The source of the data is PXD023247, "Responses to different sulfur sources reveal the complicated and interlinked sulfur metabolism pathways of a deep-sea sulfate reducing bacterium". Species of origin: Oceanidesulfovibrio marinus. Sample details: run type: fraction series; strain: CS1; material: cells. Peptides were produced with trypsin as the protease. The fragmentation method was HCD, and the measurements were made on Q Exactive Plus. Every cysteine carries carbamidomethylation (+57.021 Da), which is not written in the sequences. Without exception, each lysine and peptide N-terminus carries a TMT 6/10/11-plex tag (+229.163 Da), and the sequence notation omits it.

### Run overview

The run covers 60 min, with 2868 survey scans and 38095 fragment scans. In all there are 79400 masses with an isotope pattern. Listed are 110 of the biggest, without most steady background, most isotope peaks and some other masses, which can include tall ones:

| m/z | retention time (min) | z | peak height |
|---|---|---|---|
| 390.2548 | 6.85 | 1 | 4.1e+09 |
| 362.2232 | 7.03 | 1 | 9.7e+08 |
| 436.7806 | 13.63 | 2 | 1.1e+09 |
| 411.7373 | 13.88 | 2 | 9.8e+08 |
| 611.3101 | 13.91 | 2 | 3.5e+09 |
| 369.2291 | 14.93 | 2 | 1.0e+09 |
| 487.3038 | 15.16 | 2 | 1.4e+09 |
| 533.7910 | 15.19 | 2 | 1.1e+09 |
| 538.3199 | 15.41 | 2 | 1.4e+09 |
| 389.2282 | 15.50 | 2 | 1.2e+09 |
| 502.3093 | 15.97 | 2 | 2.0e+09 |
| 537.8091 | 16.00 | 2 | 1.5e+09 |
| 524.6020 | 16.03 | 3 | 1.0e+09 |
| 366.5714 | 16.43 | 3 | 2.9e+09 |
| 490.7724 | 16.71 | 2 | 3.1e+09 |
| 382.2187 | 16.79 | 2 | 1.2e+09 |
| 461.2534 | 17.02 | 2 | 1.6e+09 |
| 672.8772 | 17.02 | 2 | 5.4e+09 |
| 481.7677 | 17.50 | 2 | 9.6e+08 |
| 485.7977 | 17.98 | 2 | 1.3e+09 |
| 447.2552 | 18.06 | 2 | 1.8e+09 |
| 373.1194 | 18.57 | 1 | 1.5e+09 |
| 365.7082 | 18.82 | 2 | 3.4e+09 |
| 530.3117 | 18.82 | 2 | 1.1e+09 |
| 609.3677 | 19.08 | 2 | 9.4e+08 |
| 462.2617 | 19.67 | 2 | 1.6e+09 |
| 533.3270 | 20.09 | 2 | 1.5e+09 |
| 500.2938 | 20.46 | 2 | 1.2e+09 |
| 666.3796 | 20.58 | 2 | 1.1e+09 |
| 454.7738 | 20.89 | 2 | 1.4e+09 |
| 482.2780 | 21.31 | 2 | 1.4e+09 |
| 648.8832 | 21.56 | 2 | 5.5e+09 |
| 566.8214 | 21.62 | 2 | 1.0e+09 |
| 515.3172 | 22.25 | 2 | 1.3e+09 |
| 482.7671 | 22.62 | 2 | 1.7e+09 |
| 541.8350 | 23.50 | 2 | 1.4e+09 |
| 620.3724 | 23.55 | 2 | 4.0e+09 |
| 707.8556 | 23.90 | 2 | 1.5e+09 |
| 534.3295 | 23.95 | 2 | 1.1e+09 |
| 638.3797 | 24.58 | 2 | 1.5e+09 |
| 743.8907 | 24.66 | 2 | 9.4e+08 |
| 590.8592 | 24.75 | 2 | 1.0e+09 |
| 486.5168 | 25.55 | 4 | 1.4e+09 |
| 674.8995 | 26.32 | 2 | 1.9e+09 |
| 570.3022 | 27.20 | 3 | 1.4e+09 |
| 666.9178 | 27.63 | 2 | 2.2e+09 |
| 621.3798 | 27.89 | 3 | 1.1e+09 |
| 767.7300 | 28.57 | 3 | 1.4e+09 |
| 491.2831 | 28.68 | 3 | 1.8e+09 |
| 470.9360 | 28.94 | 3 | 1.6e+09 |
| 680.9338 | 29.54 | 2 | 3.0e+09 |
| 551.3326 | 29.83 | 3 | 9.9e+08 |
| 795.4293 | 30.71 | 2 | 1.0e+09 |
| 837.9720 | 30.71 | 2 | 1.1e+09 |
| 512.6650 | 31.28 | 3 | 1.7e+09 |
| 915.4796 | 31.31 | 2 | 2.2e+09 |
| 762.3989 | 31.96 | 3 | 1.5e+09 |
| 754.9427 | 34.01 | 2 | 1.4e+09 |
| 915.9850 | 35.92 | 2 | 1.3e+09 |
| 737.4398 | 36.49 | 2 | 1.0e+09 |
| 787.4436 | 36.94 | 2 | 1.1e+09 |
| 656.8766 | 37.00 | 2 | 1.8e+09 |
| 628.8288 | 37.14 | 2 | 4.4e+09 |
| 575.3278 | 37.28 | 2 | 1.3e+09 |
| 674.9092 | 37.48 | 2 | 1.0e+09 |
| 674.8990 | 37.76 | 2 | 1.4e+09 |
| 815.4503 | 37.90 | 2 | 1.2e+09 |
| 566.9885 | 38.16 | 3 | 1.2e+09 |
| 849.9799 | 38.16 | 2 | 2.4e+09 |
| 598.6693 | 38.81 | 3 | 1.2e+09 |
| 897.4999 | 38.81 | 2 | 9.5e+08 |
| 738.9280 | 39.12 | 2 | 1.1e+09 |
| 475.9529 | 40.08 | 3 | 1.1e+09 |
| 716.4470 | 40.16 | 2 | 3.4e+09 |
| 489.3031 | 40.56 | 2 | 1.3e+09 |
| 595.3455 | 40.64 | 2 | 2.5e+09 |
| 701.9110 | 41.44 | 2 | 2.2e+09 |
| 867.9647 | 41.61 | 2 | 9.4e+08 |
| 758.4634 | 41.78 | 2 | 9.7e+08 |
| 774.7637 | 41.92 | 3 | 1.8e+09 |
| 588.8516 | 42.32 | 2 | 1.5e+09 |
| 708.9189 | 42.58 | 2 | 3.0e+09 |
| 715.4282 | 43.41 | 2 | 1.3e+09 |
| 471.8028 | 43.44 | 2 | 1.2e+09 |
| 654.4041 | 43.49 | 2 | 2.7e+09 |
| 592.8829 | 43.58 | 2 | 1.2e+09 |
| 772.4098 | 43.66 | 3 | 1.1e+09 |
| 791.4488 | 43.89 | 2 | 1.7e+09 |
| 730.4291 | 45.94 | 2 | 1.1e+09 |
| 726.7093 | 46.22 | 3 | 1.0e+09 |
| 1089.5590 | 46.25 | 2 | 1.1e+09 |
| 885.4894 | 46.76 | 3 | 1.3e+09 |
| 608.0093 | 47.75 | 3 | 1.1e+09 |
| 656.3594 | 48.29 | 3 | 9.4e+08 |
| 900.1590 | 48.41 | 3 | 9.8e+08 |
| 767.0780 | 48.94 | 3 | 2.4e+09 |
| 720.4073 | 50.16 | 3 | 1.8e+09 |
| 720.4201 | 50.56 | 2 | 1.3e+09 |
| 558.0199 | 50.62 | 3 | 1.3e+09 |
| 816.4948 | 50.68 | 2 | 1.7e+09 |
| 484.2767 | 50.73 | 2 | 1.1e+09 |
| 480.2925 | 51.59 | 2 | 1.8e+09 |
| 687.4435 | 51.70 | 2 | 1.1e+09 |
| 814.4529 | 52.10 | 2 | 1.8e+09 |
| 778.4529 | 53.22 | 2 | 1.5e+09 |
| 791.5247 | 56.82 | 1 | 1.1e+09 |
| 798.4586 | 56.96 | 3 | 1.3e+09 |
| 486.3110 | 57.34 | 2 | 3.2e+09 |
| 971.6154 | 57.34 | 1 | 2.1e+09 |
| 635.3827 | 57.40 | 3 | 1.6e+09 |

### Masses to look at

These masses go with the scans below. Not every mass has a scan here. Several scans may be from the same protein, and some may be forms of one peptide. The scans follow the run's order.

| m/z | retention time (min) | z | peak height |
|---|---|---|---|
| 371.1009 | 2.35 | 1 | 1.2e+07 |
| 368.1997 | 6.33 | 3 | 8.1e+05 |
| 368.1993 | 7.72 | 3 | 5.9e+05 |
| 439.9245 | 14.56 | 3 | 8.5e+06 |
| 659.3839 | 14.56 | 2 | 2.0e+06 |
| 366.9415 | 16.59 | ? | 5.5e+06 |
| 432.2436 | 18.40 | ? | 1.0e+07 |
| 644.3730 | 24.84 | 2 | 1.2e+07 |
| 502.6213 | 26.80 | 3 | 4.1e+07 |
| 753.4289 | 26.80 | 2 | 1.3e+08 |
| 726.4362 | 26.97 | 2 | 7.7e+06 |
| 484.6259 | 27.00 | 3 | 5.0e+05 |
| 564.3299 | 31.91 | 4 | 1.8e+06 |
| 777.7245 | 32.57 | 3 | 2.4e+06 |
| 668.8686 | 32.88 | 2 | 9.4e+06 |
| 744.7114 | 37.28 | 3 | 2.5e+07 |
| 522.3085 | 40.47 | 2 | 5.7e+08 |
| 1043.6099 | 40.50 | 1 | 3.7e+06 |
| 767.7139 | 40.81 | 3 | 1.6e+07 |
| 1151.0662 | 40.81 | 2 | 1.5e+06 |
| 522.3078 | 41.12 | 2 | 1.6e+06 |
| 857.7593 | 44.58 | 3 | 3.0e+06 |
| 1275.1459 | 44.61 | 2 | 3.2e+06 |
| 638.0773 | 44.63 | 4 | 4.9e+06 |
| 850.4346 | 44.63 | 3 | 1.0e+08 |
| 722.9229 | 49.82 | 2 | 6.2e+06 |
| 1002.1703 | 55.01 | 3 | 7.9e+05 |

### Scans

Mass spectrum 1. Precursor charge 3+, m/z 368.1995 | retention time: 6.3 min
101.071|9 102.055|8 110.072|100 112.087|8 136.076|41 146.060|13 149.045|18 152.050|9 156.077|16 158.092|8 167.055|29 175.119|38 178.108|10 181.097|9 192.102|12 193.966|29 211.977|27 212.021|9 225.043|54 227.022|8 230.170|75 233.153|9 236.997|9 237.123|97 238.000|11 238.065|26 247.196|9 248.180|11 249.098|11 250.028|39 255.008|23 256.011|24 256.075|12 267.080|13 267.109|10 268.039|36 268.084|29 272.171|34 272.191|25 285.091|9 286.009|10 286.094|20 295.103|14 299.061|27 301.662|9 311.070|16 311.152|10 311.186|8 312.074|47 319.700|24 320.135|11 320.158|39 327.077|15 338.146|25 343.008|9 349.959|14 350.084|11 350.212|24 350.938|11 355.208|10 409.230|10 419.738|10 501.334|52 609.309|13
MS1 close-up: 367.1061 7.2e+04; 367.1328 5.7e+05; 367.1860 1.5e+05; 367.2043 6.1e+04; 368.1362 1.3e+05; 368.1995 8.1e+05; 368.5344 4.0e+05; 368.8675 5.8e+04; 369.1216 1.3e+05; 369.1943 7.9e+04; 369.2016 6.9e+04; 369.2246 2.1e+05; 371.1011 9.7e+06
Top hit: TYAEHPR (confidence 95%)
Labelled peaks: 102.055 is immonium E; 110.072 is immonium H; 112.087 is immonium R-NH3; 136.076 is immonium Y; 158.092 is y1-NH3; 175.119 is y1; 230.170 is whole tag; 272.171 is y2; 409.230 is y3; 609.309 is y5

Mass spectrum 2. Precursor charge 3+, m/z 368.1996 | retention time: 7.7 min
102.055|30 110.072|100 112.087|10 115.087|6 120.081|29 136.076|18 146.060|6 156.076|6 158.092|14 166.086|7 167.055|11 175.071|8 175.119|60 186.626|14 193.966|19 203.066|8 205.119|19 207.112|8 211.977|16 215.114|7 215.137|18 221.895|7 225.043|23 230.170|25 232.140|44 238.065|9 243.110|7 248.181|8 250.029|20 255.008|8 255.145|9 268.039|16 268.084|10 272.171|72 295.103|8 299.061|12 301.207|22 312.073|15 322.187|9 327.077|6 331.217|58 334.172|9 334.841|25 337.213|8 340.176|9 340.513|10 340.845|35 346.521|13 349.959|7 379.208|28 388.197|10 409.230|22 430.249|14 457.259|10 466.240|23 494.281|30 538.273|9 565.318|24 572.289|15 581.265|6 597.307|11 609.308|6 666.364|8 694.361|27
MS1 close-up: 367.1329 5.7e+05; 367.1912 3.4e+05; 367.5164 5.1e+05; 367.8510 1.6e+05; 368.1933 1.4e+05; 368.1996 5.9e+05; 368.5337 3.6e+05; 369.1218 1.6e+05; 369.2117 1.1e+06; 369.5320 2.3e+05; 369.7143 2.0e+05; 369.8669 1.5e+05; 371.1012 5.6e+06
The same precursor as scan 1. The peaks in common include scan 1's y1, y2, y3 and y5.
Top hit: TYAEHPR (confidence 99%)
Labelled peaks: 102.055 is immonium E; 110.072 is immonium H; 112.087 is immonium R-NH3; 136.076 is immonium Y; 158.092 is y1-NH3; 175.119 is y1; 205.119 is y3 2+; 230.170 is whole tag; 255.145 is y2-NH3; 272.171 is y2; 331.217 is b1; 409.230 is y3; 494.281 is b2; 538.273 is y4; 565.318 is b3; 609.308 is y5; 666.364 is a4; 694.361 is b4

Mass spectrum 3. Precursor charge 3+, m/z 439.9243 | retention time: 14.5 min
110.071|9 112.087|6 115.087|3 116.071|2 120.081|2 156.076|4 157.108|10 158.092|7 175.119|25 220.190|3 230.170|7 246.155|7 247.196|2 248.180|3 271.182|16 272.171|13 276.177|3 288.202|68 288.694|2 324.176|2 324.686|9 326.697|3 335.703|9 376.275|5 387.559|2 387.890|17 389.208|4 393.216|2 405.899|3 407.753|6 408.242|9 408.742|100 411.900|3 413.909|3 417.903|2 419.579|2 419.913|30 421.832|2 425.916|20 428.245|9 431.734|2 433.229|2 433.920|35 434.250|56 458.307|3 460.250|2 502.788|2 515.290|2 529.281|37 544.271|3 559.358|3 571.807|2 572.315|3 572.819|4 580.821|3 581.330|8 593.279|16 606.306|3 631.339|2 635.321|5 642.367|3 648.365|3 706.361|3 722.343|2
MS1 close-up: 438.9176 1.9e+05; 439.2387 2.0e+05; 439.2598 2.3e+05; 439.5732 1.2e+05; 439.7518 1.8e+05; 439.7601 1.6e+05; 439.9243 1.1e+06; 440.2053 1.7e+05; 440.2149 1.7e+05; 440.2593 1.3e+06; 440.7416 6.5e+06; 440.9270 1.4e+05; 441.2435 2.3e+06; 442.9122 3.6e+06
Top hit: FRDEIRPR (confidence 99%)
Labelled peaks: 112.087 is immonium R-NH3; 120.081 is immonium F; 157.108 is y1-H2O; 158.092 is y1-NH3; 175.119 is y1; 230.170 is whole tag; 271.182 is y4 2+; 272.171 is y2; 324.686 is b3 2+; 326.697 is y5-H2O 2+; 335.703 is y5 2+; 389.208 is b4 2+; 393.216 is y6 2+; 433.920 is precursor-H2O 3+; 434.250 is precursor-NH3 3+; 515.290 is b6-NH3 2+; 631.339 is b3-NH3; 648.365 is b3

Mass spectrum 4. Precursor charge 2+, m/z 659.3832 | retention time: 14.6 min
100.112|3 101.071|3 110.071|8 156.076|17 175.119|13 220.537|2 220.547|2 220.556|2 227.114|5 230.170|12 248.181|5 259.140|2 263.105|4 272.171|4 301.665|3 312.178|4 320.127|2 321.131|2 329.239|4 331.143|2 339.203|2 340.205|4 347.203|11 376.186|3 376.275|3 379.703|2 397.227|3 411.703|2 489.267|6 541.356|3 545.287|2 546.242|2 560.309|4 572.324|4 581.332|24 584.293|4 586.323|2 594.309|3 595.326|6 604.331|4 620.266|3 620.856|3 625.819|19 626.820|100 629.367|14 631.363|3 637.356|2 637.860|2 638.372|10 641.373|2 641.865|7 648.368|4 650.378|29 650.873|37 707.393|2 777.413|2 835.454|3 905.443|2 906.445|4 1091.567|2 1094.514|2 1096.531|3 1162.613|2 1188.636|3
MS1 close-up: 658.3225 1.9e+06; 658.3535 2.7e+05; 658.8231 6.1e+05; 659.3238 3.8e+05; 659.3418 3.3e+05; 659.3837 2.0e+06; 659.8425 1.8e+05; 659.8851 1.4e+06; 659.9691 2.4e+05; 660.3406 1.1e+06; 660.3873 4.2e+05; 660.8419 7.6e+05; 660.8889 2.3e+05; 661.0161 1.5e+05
The same neutral mass as scan 3, in a different charge state and at about the same time. Recurring here: that scan's b3, y1 and y2.
Top hit: FRDEIRPR (confidence 95%)
Labelled peaks: 175.119 is y1; 230.170 is whole tag; 272.171 is y2; 541.356 is y4; 572.324 is b7 2+; 648.368 is b3; 650.378 is precursor-H2O 2+; 650.873 is precursor-NH3 2+; 777.413 is b4

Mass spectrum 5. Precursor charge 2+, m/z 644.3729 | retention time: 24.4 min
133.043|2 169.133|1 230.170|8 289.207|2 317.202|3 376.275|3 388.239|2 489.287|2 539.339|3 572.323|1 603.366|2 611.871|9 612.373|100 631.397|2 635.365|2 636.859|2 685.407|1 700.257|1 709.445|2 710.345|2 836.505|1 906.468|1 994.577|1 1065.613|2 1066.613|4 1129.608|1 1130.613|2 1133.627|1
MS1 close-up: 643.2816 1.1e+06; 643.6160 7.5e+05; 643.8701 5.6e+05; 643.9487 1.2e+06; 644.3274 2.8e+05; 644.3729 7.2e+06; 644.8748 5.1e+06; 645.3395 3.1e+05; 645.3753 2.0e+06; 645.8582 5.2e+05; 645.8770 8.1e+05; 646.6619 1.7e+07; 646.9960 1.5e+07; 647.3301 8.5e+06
Top hit: no confident match

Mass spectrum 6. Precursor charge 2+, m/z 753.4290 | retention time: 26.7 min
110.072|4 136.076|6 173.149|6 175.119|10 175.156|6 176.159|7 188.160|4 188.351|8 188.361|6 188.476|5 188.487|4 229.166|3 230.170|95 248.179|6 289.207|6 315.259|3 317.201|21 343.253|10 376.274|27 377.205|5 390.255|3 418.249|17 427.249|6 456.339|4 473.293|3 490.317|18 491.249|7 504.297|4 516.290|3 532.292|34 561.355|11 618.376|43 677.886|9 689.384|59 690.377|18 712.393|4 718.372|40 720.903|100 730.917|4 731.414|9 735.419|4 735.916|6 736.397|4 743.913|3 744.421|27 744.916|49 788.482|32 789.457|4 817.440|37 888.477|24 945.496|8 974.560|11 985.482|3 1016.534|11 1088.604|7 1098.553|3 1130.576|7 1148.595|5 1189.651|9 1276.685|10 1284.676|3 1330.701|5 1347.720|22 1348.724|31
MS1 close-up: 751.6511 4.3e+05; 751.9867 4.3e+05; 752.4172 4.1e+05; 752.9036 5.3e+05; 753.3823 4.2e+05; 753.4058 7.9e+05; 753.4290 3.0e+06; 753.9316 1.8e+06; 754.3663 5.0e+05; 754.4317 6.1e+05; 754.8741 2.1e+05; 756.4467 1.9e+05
Top hit: STNWVAGANK (confidence 99%)
Labelled peaks: 230.170 is whole tag; 289.207 is a1; 317.201 is b1; 376.274 is y1; 390.255 is a2; 418.249 is b2; 473.293 is y2-NH3; 490.317 is y2; 504.297 is a3; 532.292 is b3; 561.355 is y3; 618.376 is y4; 690.377 is a4; 718.372 is b4; 744.421 is precursor-H2O 2+; 744.916 is precursor-NH3 2+; 788.482 is y6; 817.440 is b5; 888.477 is b6; 945.496 is b7; 974.560 is y7; 1016.534 is b8; 1088.604 is y8; 1130.576 is b9; 1189.651 is y9

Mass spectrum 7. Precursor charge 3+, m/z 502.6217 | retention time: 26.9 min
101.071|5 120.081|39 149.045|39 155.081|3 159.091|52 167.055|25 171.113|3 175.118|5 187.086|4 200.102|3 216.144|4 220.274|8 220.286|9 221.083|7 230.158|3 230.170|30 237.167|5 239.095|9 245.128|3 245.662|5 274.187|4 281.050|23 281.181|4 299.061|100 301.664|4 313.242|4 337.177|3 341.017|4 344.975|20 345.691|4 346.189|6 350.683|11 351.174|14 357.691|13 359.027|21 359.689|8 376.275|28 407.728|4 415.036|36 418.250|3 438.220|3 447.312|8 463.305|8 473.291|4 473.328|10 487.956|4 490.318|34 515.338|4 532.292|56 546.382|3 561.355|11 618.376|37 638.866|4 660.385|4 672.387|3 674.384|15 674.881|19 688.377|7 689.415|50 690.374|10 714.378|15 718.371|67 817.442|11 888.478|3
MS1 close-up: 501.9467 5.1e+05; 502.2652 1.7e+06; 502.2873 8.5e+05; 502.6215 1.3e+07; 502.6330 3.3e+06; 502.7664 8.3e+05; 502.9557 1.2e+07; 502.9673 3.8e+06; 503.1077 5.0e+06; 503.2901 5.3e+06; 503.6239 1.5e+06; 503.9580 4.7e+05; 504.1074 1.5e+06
Same neutral mass as scan 6, at another charge and at about the same time. Recurring here: that scan's b3, b4, b5, b6, y1, y2, y3 and y4.
Top hit: STNWVAGANK (confidence 99%)
Labelled peaks: 159.091 is immonium W; 200.102 is int(AGA); 230.170 is whole tag; 245.662 is y2 2+; 281.181 is y3 2+; 376.275 is y1; 418.250 is b2; 473.291 is y2-NH3; 490.318 is y2; 532.292 is b3; 561.355 is y3; 618.376 is y4; 672.387 is y5-NH3; 689.415 is y5; 690.374 is a4; 718.371 is b4; 817.442 is b5; 888.478 is b6

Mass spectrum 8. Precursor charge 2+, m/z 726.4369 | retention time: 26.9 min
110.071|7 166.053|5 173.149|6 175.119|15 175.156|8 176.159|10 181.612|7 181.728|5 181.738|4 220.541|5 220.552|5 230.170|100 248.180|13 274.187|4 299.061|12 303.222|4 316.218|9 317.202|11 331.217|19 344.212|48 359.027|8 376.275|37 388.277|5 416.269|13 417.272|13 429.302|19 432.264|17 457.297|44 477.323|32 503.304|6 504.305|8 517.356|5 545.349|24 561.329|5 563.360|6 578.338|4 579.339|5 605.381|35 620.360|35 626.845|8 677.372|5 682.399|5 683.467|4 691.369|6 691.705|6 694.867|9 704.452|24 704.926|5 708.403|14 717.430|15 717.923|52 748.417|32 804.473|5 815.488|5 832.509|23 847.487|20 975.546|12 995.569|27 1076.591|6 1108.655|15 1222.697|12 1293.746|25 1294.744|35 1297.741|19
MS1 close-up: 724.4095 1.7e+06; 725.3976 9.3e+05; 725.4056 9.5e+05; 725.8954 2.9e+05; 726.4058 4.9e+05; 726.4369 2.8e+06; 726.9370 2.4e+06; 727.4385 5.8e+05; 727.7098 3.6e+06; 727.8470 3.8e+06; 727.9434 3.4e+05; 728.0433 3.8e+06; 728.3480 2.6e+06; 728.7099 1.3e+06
Top hit: NLYQVQTK (confidence 99%)
Labelled peaks: 230.170 is whole tag; 316.218 is a1; 344.212 is b1; 376.275 is y1; 429.302 is a2; 457.297 is b2; 477.323 is y2; 605.381 is y3; 620.360 is b3; 704.452 is y4; 717.430 is precursor-H2O 2+; 717.923 is precursor-NH3 2+; 748.417 is b4; 815.488 is y5-NH3; 832.509 is y5; 847.487 is b5; 975.546 is b6; 995.569 is y6; 1076.591 is b7; 1108.655 is y7

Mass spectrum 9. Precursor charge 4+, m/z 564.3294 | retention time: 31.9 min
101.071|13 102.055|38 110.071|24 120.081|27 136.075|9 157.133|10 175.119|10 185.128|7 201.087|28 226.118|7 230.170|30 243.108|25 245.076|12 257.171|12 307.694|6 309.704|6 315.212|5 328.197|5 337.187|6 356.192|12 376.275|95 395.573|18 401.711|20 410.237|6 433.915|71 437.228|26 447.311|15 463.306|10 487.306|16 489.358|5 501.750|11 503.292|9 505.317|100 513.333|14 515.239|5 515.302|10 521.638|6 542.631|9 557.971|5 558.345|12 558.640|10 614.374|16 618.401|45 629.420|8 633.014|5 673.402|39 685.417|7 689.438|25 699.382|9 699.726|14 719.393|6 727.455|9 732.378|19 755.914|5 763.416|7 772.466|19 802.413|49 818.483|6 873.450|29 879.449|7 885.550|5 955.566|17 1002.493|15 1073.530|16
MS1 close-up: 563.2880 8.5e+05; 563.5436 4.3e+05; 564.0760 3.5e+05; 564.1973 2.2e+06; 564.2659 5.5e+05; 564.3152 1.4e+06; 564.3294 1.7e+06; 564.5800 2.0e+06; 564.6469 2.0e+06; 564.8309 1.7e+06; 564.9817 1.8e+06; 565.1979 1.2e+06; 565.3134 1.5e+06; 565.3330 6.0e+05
Top hit: GVEVLLDDRNERPGVK (confidence 90%)
Labelled peaks: 102.055 is immonium E; 230.170 is whole tag; 315.212 is y4 2+; 376.275 is y1; 395.573 is y8 3+; 433.915 is y9 3+; 487.306 is a3; 515.302 is b3; 542.631 is b12 3+; 614.374 is b4; 629.420 is y4; 727.455 is b5; 755.914 is y11-NH3 2+; 955.566 is b7
Apparently also in the isolation window: IGSADEAEALEK (3+), giving 505.317 is y2; 558.345 is b4; 618.401 is y3; 689.438 is y4; 802.413 is b6; 818.483 is y5; 873.450 is b7; 1002.493 is b8; 1073.530 is b9

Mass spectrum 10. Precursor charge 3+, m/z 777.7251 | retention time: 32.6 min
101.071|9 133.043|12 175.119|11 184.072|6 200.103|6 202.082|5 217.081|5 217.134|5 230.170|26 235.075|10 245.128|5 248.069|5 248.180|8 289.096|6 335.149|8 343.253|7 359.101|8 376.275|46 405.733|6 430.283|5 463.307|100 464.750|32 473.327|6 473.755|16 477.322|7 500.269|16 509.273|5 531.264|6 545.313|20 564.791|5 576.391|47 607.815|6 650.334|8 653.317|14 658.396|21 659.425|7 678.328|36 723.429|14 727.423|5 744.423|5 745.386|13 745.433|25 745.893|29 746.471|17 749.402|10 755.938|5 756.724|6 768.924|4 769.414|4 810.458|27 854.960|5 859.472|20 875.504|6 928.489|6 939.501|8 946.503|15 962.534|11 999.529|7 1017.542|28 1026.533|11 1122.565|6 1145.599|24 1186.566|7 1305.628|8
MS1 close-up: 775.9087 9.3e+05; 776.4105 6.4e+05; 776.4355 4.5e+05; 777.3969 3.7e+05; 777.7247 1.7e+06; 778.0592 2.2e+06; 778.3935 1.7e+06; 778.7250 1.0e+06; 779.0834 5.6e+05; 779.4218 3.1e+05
Top hit: LSDLSNSAQCSESM[Oxidation]LSK (confidence 99%)
Labelled peaks: 101.071 is immonium Q; 133.043 is immonium C(cam); 184.072 is int(SN-H2O); 200.103 is int(AQ); 202.082 is int(SN); 217.081 is int(SE); 230.170 is whole tag; 235.075 is int(SM[Oxidation]); 248.069 is int(CS); 289.096 is int(QC); 343.253 is b1; 376.275 is y1; 405.733 is y5 2+; 430.283 is b2; 463.307 is y2; 545.313 is b3; 576.391 is y3; 658.396 is b4; 659.425 is y4-CH4SO; 723.429 is y4; 727.423 is b5-H2O; 745.433 is b5; 810.458 is y5; 859.472 is b6; 875.504 is y6-CH4SO; 928.489 is b7-H2O; 939.501 is y6; 946.503 is b7; 962.534 is y7-CH4SO; 999.529 is b8-H2O; 1017.542 is b8; 1026.533 is y7; 1122.565 is y8-CH4SO; 1145.599 is b9; 1186.566 is y8; 1305.628 is b10

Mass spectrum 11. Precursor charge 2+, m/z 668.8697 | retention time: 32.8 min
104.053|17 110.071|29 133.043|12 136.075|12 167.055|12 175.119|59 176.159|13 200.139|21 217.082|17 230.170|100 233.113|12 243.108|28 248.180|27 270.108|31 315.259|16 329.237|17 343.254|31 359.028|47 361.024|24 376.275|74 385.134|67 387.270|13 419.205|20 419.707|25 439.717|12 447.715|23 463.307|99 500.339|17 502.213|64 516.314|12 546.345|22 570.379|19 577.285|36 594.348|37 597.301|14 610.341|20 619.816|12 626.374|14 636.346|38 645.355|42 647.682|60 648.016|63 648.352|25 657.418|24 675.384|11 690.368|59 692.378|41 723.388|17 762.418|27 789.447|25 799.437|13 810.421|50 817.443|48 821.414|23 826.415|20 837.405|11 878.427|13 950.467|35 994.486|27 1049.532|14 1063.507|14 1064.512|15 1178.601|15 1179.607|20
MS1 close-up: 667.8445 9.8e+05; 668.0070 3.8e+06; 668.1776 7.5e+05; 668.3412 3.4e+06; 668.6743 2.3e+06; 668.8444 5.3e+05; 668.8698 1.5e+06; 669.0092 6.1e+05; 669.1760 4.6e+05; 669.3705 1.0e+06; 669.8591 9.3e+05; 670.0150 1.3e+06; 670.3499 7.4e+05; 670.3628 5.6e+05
Top hit: IYADEEVLR (confidence 99%)
Labelled peaks: 136.075 is immonium Y; 175.119 is y1; 230.170 is whole tag; 315.259 is a1; 343.254 is b1; 387.270 is y3; 516.314 is y4; 645.355 is y5; 692.378 is b4; 821.414 is b5; 950.467 is b6; 994.486 is y8; 1049.532 is b7
Apparently also in the isolation window: M[Oxidation]AEIM[Oxidation]GANISEMSK (3+), giving 376.275 is y1; 463.307 is y2; 577.285 is b3; 594.348 is y3; 690.368 is b4; 723.388 is y4; 810.421 is y5; 837.405 is b5

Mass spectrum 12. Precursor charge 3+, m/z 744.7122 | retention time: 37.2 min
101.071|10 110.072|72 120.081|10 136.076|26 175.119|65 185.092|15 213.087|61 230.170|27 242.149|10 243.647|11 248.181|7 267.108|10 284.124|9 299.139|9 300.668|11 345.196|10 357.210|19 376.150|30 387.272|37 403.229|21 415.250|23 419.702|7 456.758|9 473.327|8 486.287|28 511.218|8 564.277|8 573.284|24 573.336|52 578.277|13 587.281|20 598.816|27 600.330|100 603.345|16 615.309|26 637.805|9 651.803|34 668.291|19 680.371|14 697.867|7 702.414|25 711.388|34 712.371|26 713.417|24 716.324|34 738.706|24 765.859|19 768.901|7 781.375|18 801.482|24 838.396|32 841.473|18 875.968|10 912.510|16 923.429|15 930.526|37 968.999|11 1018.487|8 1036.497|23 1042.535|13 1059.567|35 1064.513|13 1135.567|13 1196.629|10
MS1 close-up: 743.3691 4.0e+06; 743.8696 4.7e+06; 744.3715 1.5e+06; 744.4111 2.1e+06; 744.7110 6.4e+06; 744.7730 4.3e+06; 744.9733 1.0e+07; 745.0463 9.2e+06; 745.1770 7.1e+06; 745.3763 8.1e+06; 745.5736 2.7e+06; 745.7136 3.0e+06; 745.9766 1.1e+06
Top hit: DYCLGPTHEEVVTDLVR (confidence 99%)
Labelled peaks: 110.072 is immonium H; 136.076 is immonium Y; 175.119 is y1; 230.170 is whole tag; 267.108 is int(HE); 345.196 is b1; 387.272 is y3; 456.758 is y8-H2O 2+; 578.277 is b8-H2O 2+; 587.281 is b8 2+; 598.816 is y10 2+; 603.345 is y5; 651.803 is b9 2+; 668.291 is b3; 697.867 is y12 2+; 702.414 is y6; 716.324 is b10 2+; 738.706 is precursor-H2O 3+; 765.859 is b11 2+; 781.375 is b4; 801.482 is y7; 838.396 is b5; 912.510 is y8-H2O; 923.429 is b14 2+; 930.526 is y8; 1018.487 is b7-H2O; 1036.497 is b7; 1042.535 is y9-NH3; 1059.567 is y9; 1196.629 is y10
Apparently also in the isolation window: NAANLQAPDYYGEFGETLDKPSHQPDVER (5+), giving 403.229 is y3; 415.250 is b2; 486.287 is b3; 600.330 is b4; 615.309 is y5; 713.417 is b5; 841.473 is b6; 1064.513 is y9

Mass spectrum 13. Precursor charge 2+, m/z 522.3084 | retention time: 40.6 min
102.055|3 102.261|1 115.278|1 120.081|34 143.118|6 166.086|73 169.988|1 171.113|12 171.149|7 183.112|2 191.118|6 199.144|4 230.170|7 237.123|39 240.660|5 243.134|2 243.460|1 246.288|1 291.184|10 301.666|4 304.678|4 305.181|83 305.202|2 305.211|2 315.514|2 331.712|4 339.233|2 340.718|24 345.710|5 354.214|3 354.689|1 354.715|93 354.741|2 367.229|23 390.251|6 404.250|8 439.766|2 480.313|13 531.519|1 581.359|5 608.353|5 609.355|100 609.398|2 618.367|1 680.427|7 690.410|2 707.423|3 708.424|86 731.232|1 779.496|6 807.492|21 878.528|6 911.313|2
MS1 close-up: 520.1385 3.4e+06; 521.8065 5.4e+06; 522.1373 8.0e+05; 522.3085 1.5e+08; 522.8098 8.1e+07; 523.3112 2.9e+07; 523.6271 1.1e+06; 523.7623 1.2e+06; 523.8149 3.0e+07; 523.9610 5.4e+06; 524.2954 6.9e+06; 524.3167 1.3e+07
Top hit: HLEVVAF (confidence 98%)
Labelled peaks: 102.055 is immonium E; 120.081 is immonium F; 143.118 is int(VA-CO); 166.086 is y1; 171.113 is int(VA); 171.149 is int(VV-CO); 199.144 is int(VV); 230.170 is whole tag; 237.123 is y2; 243.134 is int(LE); 339.233 is a1; 345.710 is b4-H2O 2+; 354.715 is b4 2+; 367.229 is b1; 404.250 is b5 2+; 439.766 is b6 2+; 480.313 is b2; 581.359 is a3; 609.355 is b3; 680.427 is a4; 690.410 is b4-H2O; 708.424 is b4; 779.496 is a5; 807.492 is b5; 878.528 is b6

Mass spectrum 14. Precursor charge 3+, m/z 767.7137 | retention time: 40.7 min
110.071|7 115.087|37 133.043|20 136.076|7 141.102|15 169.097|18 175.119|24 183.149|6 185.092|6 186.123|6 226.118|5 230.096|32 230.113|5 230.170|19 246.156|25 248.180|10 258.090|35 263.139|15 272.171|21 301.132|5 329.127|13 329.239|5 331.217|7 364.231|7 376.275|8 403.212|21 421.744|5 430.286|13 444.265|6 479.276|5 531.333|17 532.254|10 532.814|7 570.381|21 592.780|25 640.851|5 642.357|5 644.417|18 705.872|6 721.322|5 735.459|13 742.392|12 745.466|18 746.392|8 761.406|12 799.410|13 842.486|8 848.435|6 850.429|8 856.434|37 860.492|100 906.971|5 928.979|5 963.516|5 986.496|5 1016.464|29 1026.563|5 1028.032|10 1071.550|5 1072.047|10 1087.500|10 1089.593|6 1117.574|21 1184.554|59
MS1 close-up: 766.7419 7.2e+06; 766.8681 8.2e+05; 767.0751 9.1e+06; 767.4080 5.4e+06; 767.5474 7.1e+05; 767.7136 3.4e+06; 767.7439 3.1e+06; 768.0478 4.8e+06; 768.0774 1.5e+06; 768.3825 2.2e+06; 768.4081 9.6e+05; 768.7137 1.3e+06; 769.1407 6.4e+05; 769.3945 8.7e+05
Top hit: TVTLTDPCPACGGPIEMPR (confidence 99%)
Labelled peaks: 133.043 is immonium C(cam); 141.102 is int(PA-CO); 169.097 is int(PA); 175.119 is y1; 230.096 is int(PC-CO); 230.170 is whole tag; 258.090 is int(PC); 272.171 is y2; 329.127 is int(CPA); 331.217 is b1; 403.212 is y3; 430.286 is b2; 531.333 is b3; 532.254 is y4; 592.780 is y11 2+; 644.417 is b4; 721.322 is y13 2+; 742.392 is y6; 745.466 is b5; 799.410 is y7; 842.486 is b6-H2O; 856.434 is y8; 860.492 is b6; 1016.464 is y9; 1087.500 is y10; 1117.574 is b8; 1184.554 is y11

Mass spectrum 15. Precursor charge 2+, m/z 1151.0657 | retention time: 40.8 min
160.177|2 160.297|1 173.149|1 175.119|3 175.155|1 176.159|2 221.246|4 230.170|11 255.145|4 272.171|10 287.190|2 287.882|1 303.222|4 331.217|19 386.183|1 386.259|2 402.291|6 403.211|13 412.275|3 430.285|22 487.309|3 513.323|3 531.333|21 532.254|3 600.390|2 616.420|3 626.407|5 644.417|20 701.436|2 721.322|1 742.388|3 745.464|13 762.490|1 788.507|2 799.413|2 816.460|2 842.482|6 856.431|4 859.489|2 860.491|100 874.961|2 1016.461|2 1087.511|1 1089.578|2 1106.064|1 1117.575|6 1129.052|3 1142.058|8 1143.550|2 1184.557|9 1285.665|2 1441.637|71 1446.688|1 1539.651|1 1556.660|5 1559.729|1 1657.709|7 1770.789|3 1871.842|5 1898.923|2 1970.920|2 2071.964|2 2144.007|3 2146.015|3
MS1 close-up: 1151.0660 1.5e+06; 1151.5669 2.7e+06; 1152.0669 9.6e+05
The same neutral mass as scan 14, at another charge and at about the same time. Shared peaks include that scan's y3, y4, y6, y7, y8, y9, y11 and y13 2+.
Top hit: TVTLTDPCPACGGPIEMPR (confidence 99%)
Labelled peaks: 175.119 is y1; 230.170 is whole tag; 255.145 is y2-NH3; 272.171 is y2; 303.222 is a1; 331.217 is b1; 386.183 is y3-NH3; 402.291 is a2; 403.211 is y3; 412.275 is b2-H2O; 430.285 is b2; 513.323 is b3-H2O; 531.333 is b3; 532.254 is y4; 616.420 is a4; 626.407 is b4-H2O; 644.417 is b4; 721.322 is y13 2+; 742.388 is y6; 745.464 is b5; 799.413 is y7; 842.482 is b6-H2O; 856.431 is y8; 860.491 is b6; 1016.461 is y9; 1089.578 is a8; 1117.575 is b8; 1142.058 is precursor-H2O 2+; 1184.557 is y11; 1285.665 is b10; 1441.637 is y13; 1556.660 is y14; 1559.729 is b13; 1657.709 is y15; 1770.789 is y16; 1871.842 is y17; 1898.923 is b16; 1970.920 is y18

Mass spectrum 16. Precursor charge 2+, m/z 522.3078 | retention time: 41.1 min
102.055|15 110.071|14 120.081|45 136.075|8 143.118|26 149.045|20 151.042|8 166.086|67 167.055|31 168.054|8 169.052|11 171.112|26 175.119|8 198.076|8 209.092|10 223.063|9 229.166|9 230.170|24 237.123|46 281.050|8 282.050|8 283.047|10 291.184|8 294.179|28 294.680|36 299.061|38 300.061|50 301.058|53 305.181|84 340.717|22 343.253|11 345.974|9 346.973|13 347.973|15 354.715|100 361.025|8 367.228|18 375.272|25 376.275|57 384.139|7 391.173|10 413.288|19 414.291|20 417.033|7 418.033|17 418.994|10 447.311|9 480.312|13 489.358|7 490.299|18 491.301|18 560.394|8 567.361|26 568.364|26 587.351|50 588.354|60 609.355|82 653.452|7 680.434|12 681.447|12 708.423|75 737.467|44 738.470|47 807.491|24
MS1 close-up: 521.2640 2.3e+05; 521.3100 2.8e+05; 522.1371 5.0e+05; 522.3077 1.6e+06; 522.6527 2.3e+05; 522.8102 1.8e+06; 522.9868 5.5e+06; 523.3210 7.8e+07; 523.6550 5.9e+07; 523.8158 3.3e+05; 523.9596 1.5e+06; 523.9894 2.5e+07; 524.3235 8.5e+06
The same precursor as scan 13. Recurring here: that scan's b1, b2, b3, b4, b4 2+, b5, y1 and y2.
Top hit: HLEVVAF (confidence 99%)
Labelled peaks: 102.055 is immonium E; 110.071 is immonium H; 120.081 is immonium F; 166.086 is y1; 230.170 is whole tag; 237.123 is y2; 354.715 is b4 2+; 367.228 is b1; 480.312 is b2; 609.355 is b3; 708.423 is b4; 807.491 is b5

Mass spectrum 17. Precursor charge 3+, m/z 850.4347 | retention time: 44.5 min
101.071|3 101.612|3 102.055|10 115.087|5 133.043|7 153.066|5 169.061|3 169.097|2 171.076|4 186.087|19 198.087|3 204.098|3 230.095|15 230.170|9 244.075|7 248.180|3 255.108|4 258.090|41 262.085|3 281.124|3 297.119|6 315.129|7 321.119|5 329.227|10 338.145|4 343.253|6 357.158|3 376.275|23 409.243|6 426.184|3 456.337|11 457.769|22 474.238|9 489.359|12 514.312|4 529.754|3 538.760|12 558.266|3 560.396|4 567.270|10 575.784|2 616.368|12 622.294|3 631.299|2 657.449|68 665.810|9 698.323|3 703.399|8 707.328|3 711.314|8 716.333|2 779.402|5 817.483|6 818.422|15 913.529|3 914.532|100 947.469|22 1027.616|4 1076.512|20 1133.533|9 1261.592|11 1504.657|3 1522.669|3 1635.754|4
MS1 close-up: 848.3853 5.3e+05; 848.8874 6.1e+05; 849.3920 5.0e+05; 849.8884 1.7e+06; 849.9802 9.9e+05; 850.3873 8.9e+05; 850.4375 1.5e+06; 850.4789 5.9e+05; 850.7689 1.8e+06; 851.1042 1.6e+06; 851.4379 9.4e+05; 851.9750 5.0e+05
Top hit: LLCSDEEGQCTLPCPALK (confidence 99%)
Labelled peaks: 101.071 is immonium Q; 102.055 is immonium E; 133.043 is immonium C(cam); 169.097 is int(PA); 186.087 is int(GQ); 230.095 is int(PC-CO); 230.170 is whole tag; 244.075 is int(CT-H2O); 258.090 is int(PC); 262.085 is int(CT); 297.119 is int(EGQ-H2O); 315.129 is int(EGQ); 329.227 is y4 2+; 343.253 is b1; 376.275 is y1; 409.243 is y5 2+; 456.337 is b2; 457.769 is y6 2+; 489.359 is y2; 514.312 is y7 2+; 560.396 is y3; 616.368 is b3; 657.449 is y4; 703.399 is b4; 817.483 is y5; 818.422 is b5; 914.532 is y6; 947.469 is b6; 1027.616 is y7; 1076.512 is b7; 1133.533 is b8; 1261.592 is b9; 1504.657 is b11-H2O; 1522.669 is b11; 1635.754 is b12

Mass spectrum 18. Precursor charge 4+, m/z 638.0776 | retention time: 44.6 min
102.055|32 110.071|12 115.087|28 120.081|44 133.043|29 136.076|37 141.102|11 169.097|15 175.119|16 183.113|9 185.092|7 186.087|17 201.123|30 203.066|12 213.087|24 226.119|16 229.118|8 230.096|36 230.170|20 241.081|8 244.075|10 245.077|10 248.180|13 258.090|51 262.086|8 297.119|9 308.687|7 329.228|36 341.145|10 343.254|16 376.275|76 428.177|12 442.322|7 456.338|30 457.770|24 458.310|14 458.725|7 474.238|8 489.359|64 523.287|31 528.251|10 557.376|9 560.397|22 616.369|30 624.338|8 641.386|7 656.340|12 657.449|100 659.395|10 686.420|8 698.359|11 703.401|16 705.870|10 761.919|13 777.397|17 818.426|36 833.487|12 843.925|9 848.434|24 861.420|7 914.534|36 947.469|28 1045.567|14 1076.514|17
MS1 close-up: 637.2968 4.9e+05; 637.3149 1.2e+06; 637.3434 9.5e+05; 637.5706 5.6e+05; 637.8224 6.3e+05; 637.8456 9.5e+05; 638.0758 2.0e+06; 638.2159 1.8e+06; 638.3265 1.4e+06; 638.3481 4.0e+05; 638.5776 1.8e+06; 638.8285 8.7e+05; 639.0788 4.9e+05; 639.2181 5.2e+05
The same neutral mass as scan 17, at another charge and at about the same time. Recurring here: that scan's b7, y1, y2, y3, y4, y4 2+, y6 and y6 2+.
Top hit: LLCSDEEGQCTLPCPALK (confidence 99%)
Labelled peaks: 102.055 is immonium E; 133.043 is immonium C(cam); 141.102 is int(PA-CO); 169.097 is int(PA); 186.087 is int(GQ); 203.066 is int(SD); 230.096 is int(PC-CO); 230.170 is whole tag; 244.075 is int(CT-H2O); 245.077 is int(DE); 258.090 is int(PC); 262.086 is int(CT); 329.228 is y4 2+; 343.254 is b1; 376.275 is y1; 456.338 is b2; 457.770 is y6 2+; 489.359 is y2; 560.397 is y3; 616.369 is b3; 657.449 is y4; 703.401 is b4; 818.426 is b5; 914.534 is y6; 947.469 is b6; 1076.514 is b7

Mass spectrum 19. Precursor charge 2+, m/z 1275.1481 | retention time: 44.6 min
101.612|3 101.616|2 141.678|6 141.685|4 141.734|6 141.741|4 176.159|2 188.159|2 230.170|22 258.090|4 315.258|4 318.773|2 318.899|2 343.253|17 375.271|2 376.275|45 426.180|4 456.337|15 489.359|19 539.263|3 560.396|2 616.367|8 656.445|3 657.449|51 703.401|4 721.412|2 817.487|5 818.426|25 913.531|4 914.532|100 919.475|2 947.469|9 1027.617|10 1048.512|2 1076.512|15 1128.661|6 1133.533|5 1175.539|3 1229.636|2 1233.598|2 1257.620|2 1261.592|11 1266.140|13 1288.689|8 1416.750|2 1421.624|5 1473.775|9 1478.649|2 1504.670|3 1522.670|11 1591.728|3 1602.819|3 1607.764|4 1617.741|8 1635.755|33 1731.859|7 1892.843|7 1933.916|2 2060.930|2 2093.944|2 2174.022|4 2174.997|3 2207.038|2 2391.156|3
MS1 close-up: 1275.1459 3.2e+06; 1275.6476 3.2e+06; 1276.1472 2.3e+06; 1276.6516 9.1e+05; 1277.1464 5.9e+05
The same neutral mass as scan 18, at another charge and at about the same time. Recurring here: that scan's b5, b6, b7, y1, y2, y3, y4 and y6.
Top hit: LLCSDEEGQCTLPCPALK (confidence 99%)
Labelled peaks: 230.170 is whole tag; 258.090 is int(PC); 315.258 is a1; 343.253 is b1; 376.275 is y1; 426.180 is int(PCPA); 456.337 is b2; 489.359 is y2; 539.263 is int(PCPAL); 560.396 is y3; 616.367 is b3; 657.449 is y4; 703.401 is b4; 817.487 is y5; 818.426 is b5; 914.532 is y6; 919.475 is a6; 947.469 is b6; 1027.617 is y7; 1048.512 is a7; 1076.512 is b7; 1128.661 is y8; 1133.533 is b8; 1233.598 is a9; 1261.592 is b9; 1266.140 is precursor-H2O 2+; 1288.689 is y9; 1416.750 is y10; 1421.624 is b10; 1473.775 is y11; 1504.670 is b11-H2O; 1522.670 is b11; 1602.819 is y12; 1607.764 is a12; 1617.741 is b12-H2O; 1635.755 is b12; 1731.859 is y13; 1892.843 is b14; 1933.916 is y15; 2060.930 is b16; 2093.944 is y16; 2174.022 is b17; 2207.038 is y17

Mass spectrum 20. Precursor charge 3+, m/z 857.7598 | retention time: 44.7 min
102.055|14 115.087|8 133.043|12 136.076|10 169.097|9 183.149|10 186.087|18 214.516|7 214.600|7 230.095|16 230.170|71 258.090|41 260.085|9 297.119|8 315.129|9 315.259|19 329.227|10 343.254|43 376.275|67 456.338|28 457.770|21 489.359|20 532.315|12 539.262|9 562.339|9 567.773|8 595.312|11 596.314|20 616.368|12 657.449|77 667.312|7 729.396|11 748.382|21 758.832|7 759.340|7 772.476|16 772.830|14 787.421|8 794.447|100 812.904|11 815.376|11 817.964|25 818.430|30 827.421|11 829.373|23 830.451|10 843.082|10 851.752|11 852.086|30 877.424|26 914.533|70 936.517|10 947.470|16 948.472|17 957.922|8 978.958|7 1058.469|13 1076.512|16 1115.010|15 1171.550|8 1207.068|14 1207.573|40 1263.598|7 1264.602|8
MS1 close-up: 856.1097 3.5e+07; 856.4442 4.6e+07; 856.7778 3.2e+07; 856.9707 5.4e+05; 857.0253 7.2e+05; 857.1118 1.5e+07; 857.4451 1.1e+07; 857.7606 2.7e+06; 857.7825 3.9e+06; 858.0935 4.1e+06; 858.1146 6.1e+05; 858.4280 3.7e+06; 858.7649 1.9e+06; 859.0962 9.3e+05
Top hit: none found

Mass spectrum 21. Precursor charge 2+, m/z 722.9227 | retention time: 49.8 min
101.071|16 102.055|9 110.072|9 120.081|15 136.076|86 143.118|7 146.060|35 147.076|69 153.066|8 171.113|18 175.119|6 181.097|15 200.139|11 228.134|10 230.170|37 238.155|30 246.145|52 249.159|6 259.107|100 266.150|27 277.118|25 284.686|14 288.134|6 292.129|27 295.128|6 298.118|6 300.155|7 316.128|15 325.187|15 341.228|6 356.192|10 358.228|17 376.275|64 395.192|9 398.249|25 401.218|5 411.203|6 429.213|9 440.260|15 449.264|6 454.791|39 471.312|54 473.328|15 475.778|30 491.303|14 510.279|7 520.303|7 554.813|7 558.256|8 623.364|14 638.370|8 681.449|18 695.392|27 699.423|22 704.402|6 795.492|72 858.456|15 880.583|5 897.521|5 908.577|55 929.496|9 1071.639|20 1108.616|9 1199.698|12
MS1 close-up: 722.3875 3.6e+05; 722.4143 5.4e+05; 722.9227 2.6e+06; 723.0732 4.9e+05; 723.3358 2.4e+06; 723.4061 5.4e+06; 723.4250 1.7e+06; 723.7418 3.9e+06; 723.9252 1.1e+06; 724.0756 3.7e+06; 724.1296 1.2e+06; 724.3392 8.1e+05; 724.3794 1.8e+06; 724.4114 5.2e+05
Top hit: QLPLNLYQVQ (confidence 99%)
Labelled peaks: 101.071 is immonium Q; 136.076 is immonium Y; 147.076 is y1; 228.134 is y2-H2O; 230.170 is whole tag; 246.145 is y2; 325.187 is int(PLN); 356.192 is y3-H2O; 358.228 is b1; 471.312 is b2; 681.449 is b4; 795.492 is b5; 880.583 is a6; 908.577 is b6; 1071.639 is b7; 1199.698 is b8

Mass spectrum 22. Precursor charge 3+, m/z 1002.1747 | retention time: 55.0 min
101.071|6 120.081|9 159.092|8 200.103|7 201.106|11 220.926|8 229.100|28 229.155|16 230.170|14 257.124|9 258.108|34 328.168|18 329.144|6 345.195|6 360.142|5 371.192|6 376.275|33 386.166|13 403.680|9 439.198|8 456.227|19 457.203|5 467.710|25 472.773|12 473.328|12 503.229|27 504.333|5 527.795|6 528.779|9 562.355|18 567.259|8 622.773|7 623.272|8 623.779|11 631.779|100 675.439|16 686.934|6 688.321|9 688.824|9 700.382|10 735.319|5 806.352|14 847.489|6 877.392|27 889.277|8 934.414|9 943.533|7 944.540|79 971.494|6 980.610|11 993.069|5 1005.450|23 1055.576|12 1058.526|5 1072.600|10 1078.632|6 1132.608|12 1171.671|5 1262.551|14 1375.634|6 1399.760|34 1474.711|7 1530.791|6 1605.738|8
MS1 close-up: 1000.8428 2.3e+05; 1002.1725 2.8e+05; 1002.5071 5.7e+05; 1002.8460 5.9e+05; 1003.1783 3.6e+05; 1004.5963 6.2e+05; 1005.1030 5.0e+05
Top hit: DEM[Oxidation]NAAGAQEIVMPMVQPGDLWK (confidence 99%)
Labelled peaks: 101.071 is immonium Q; 159.092 is immonium W; 200.103 is int(AQ); 201.106 is int(MP-CO); 229.100 is int(MP); 230.170 is whole tag; 257.124 is int(NAA); 258.108 is int(QE); 328.168 is int(VMP); 329.144 is int(AQE); 345.195 is b1; 360.142 is int(MPM); 371.192 is int(QEI); 376.275 is y1; 386.166 is int(GAQE); 456.227 is b2-H2O; 472.773 is y6 2+; 527.795 is y7-H2O 2+; 562.355 is y2; 675.439 is y3; 700.382 is y10 2+; 735.319 is b4; 806.352 is b5; 847.489 is y5; 877.392 is b6; 934.414 is b7; 944.540 is y6; 1005.450 is b8; 1055.576 is y7-NH3; 1072.600 is y7; 1171.671 is y8; 1262.551 is b10; 1375.634 is b11; 1399.760 is y10; 1474.711 is b12; 1530.791 is y11; 1605.738 is b13

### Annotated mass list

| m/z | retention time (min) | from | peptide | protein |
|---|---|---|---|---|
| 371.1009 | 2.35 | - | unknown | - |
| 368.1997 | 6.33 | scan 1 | TYAEHPR | Dabb family protein (A0A6P1ZHN5) |
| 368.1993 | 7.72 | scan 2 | TYAEHPR | Dabb family protein (A0A6P1ZHN5) |
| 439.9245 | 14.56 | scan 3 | FRDEIRPR | proS |
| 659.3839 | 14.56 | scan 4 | FRDEIRPR | proS |
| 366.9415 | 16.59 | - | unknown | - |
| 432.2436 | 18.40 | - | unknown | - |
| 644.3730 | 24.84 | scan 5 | unknown | - |
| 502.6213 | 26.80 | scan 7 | STNWVAGANK | proS |
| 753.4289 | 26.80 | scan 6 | STNWVAGANK | proS |
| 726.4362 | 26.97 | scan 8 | NLYQVQTK | proS |
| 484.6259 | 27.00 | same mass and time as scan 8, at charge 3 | NLYQVQTK | proS |
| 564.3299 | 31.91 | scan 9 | GVEVLLDDRNERPGVK | proS |
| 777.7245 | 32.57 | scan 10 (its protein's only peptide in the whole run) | LSDLSNSAQCSESM[Oxidation]LSK | Helix-turn-helix domain-containing protein (A0ABX6NMY3) (rests on one peptide) |
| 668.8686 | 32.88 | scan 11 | IYADEEVLR | proS |
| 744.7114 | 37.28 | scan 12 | DYCLGPTHEEVVTDLVR | proS |
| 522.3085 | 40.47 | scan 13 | HLEVVAF | Dabb family protein (A0A6P1ZHN5) |
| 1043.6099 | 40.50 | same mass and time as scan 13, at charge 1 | HLEVVAF | Dabb family protein (A0A6P1ZHN5) |
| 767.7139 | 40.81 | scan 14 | TVTLTDPCPACGGPIEMPR | proS |
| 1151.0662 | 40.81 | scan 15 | TVTLTDPCPACGGPIEMPR | proS |
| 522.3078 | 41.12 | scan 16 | HLEVVAF | Dabb family protein (A0A6P1ZHN5) |
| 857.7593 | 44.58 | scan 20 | unknown | - |
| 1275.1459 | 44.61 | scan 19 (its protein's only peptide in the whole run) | LLCSDEEGQCTLPCPALK | PilZ domain-containing protein (A0ABX6NHD6) (rests on one peptide) |
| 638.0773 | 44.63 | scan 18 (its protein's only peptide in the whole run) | LLCSDEEGQCTLPCPALK | PilZ domain-containing protein (A0ABX6NHD6) (rests on one peptide) |
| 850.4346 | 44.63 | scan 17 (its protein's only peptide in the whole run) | LLCSDEEGQCTLPCPALK | PilZ domain-containing protein (A0ABX6NHD6) (rests on one peptide) |
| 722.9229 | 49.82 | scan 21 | QLPLNLYQVQ | proS |
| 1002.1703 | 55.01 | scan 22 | DEM[Oxidation]NAAGAQEIVMPMVQPGDLWK | proS |

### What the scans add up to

- Scans 1, 2, 13 and 16: 2 peptides of Dabb family protein (DQK91_08860, A0A6P1ZHN5). These scans cover residues 68-81 of its 96 residues.
- Scans 3, 4, 6, 7, 8, 9, 11, 12, 14, 15, 21 and 22: 9 peptides of Proline--tRNA ligase (proS, A0A6P1ZGF5). These scans cover residues 59-81, 103-119, 127-146, 345-363, 387-405 and 501-516 of its 576 residues.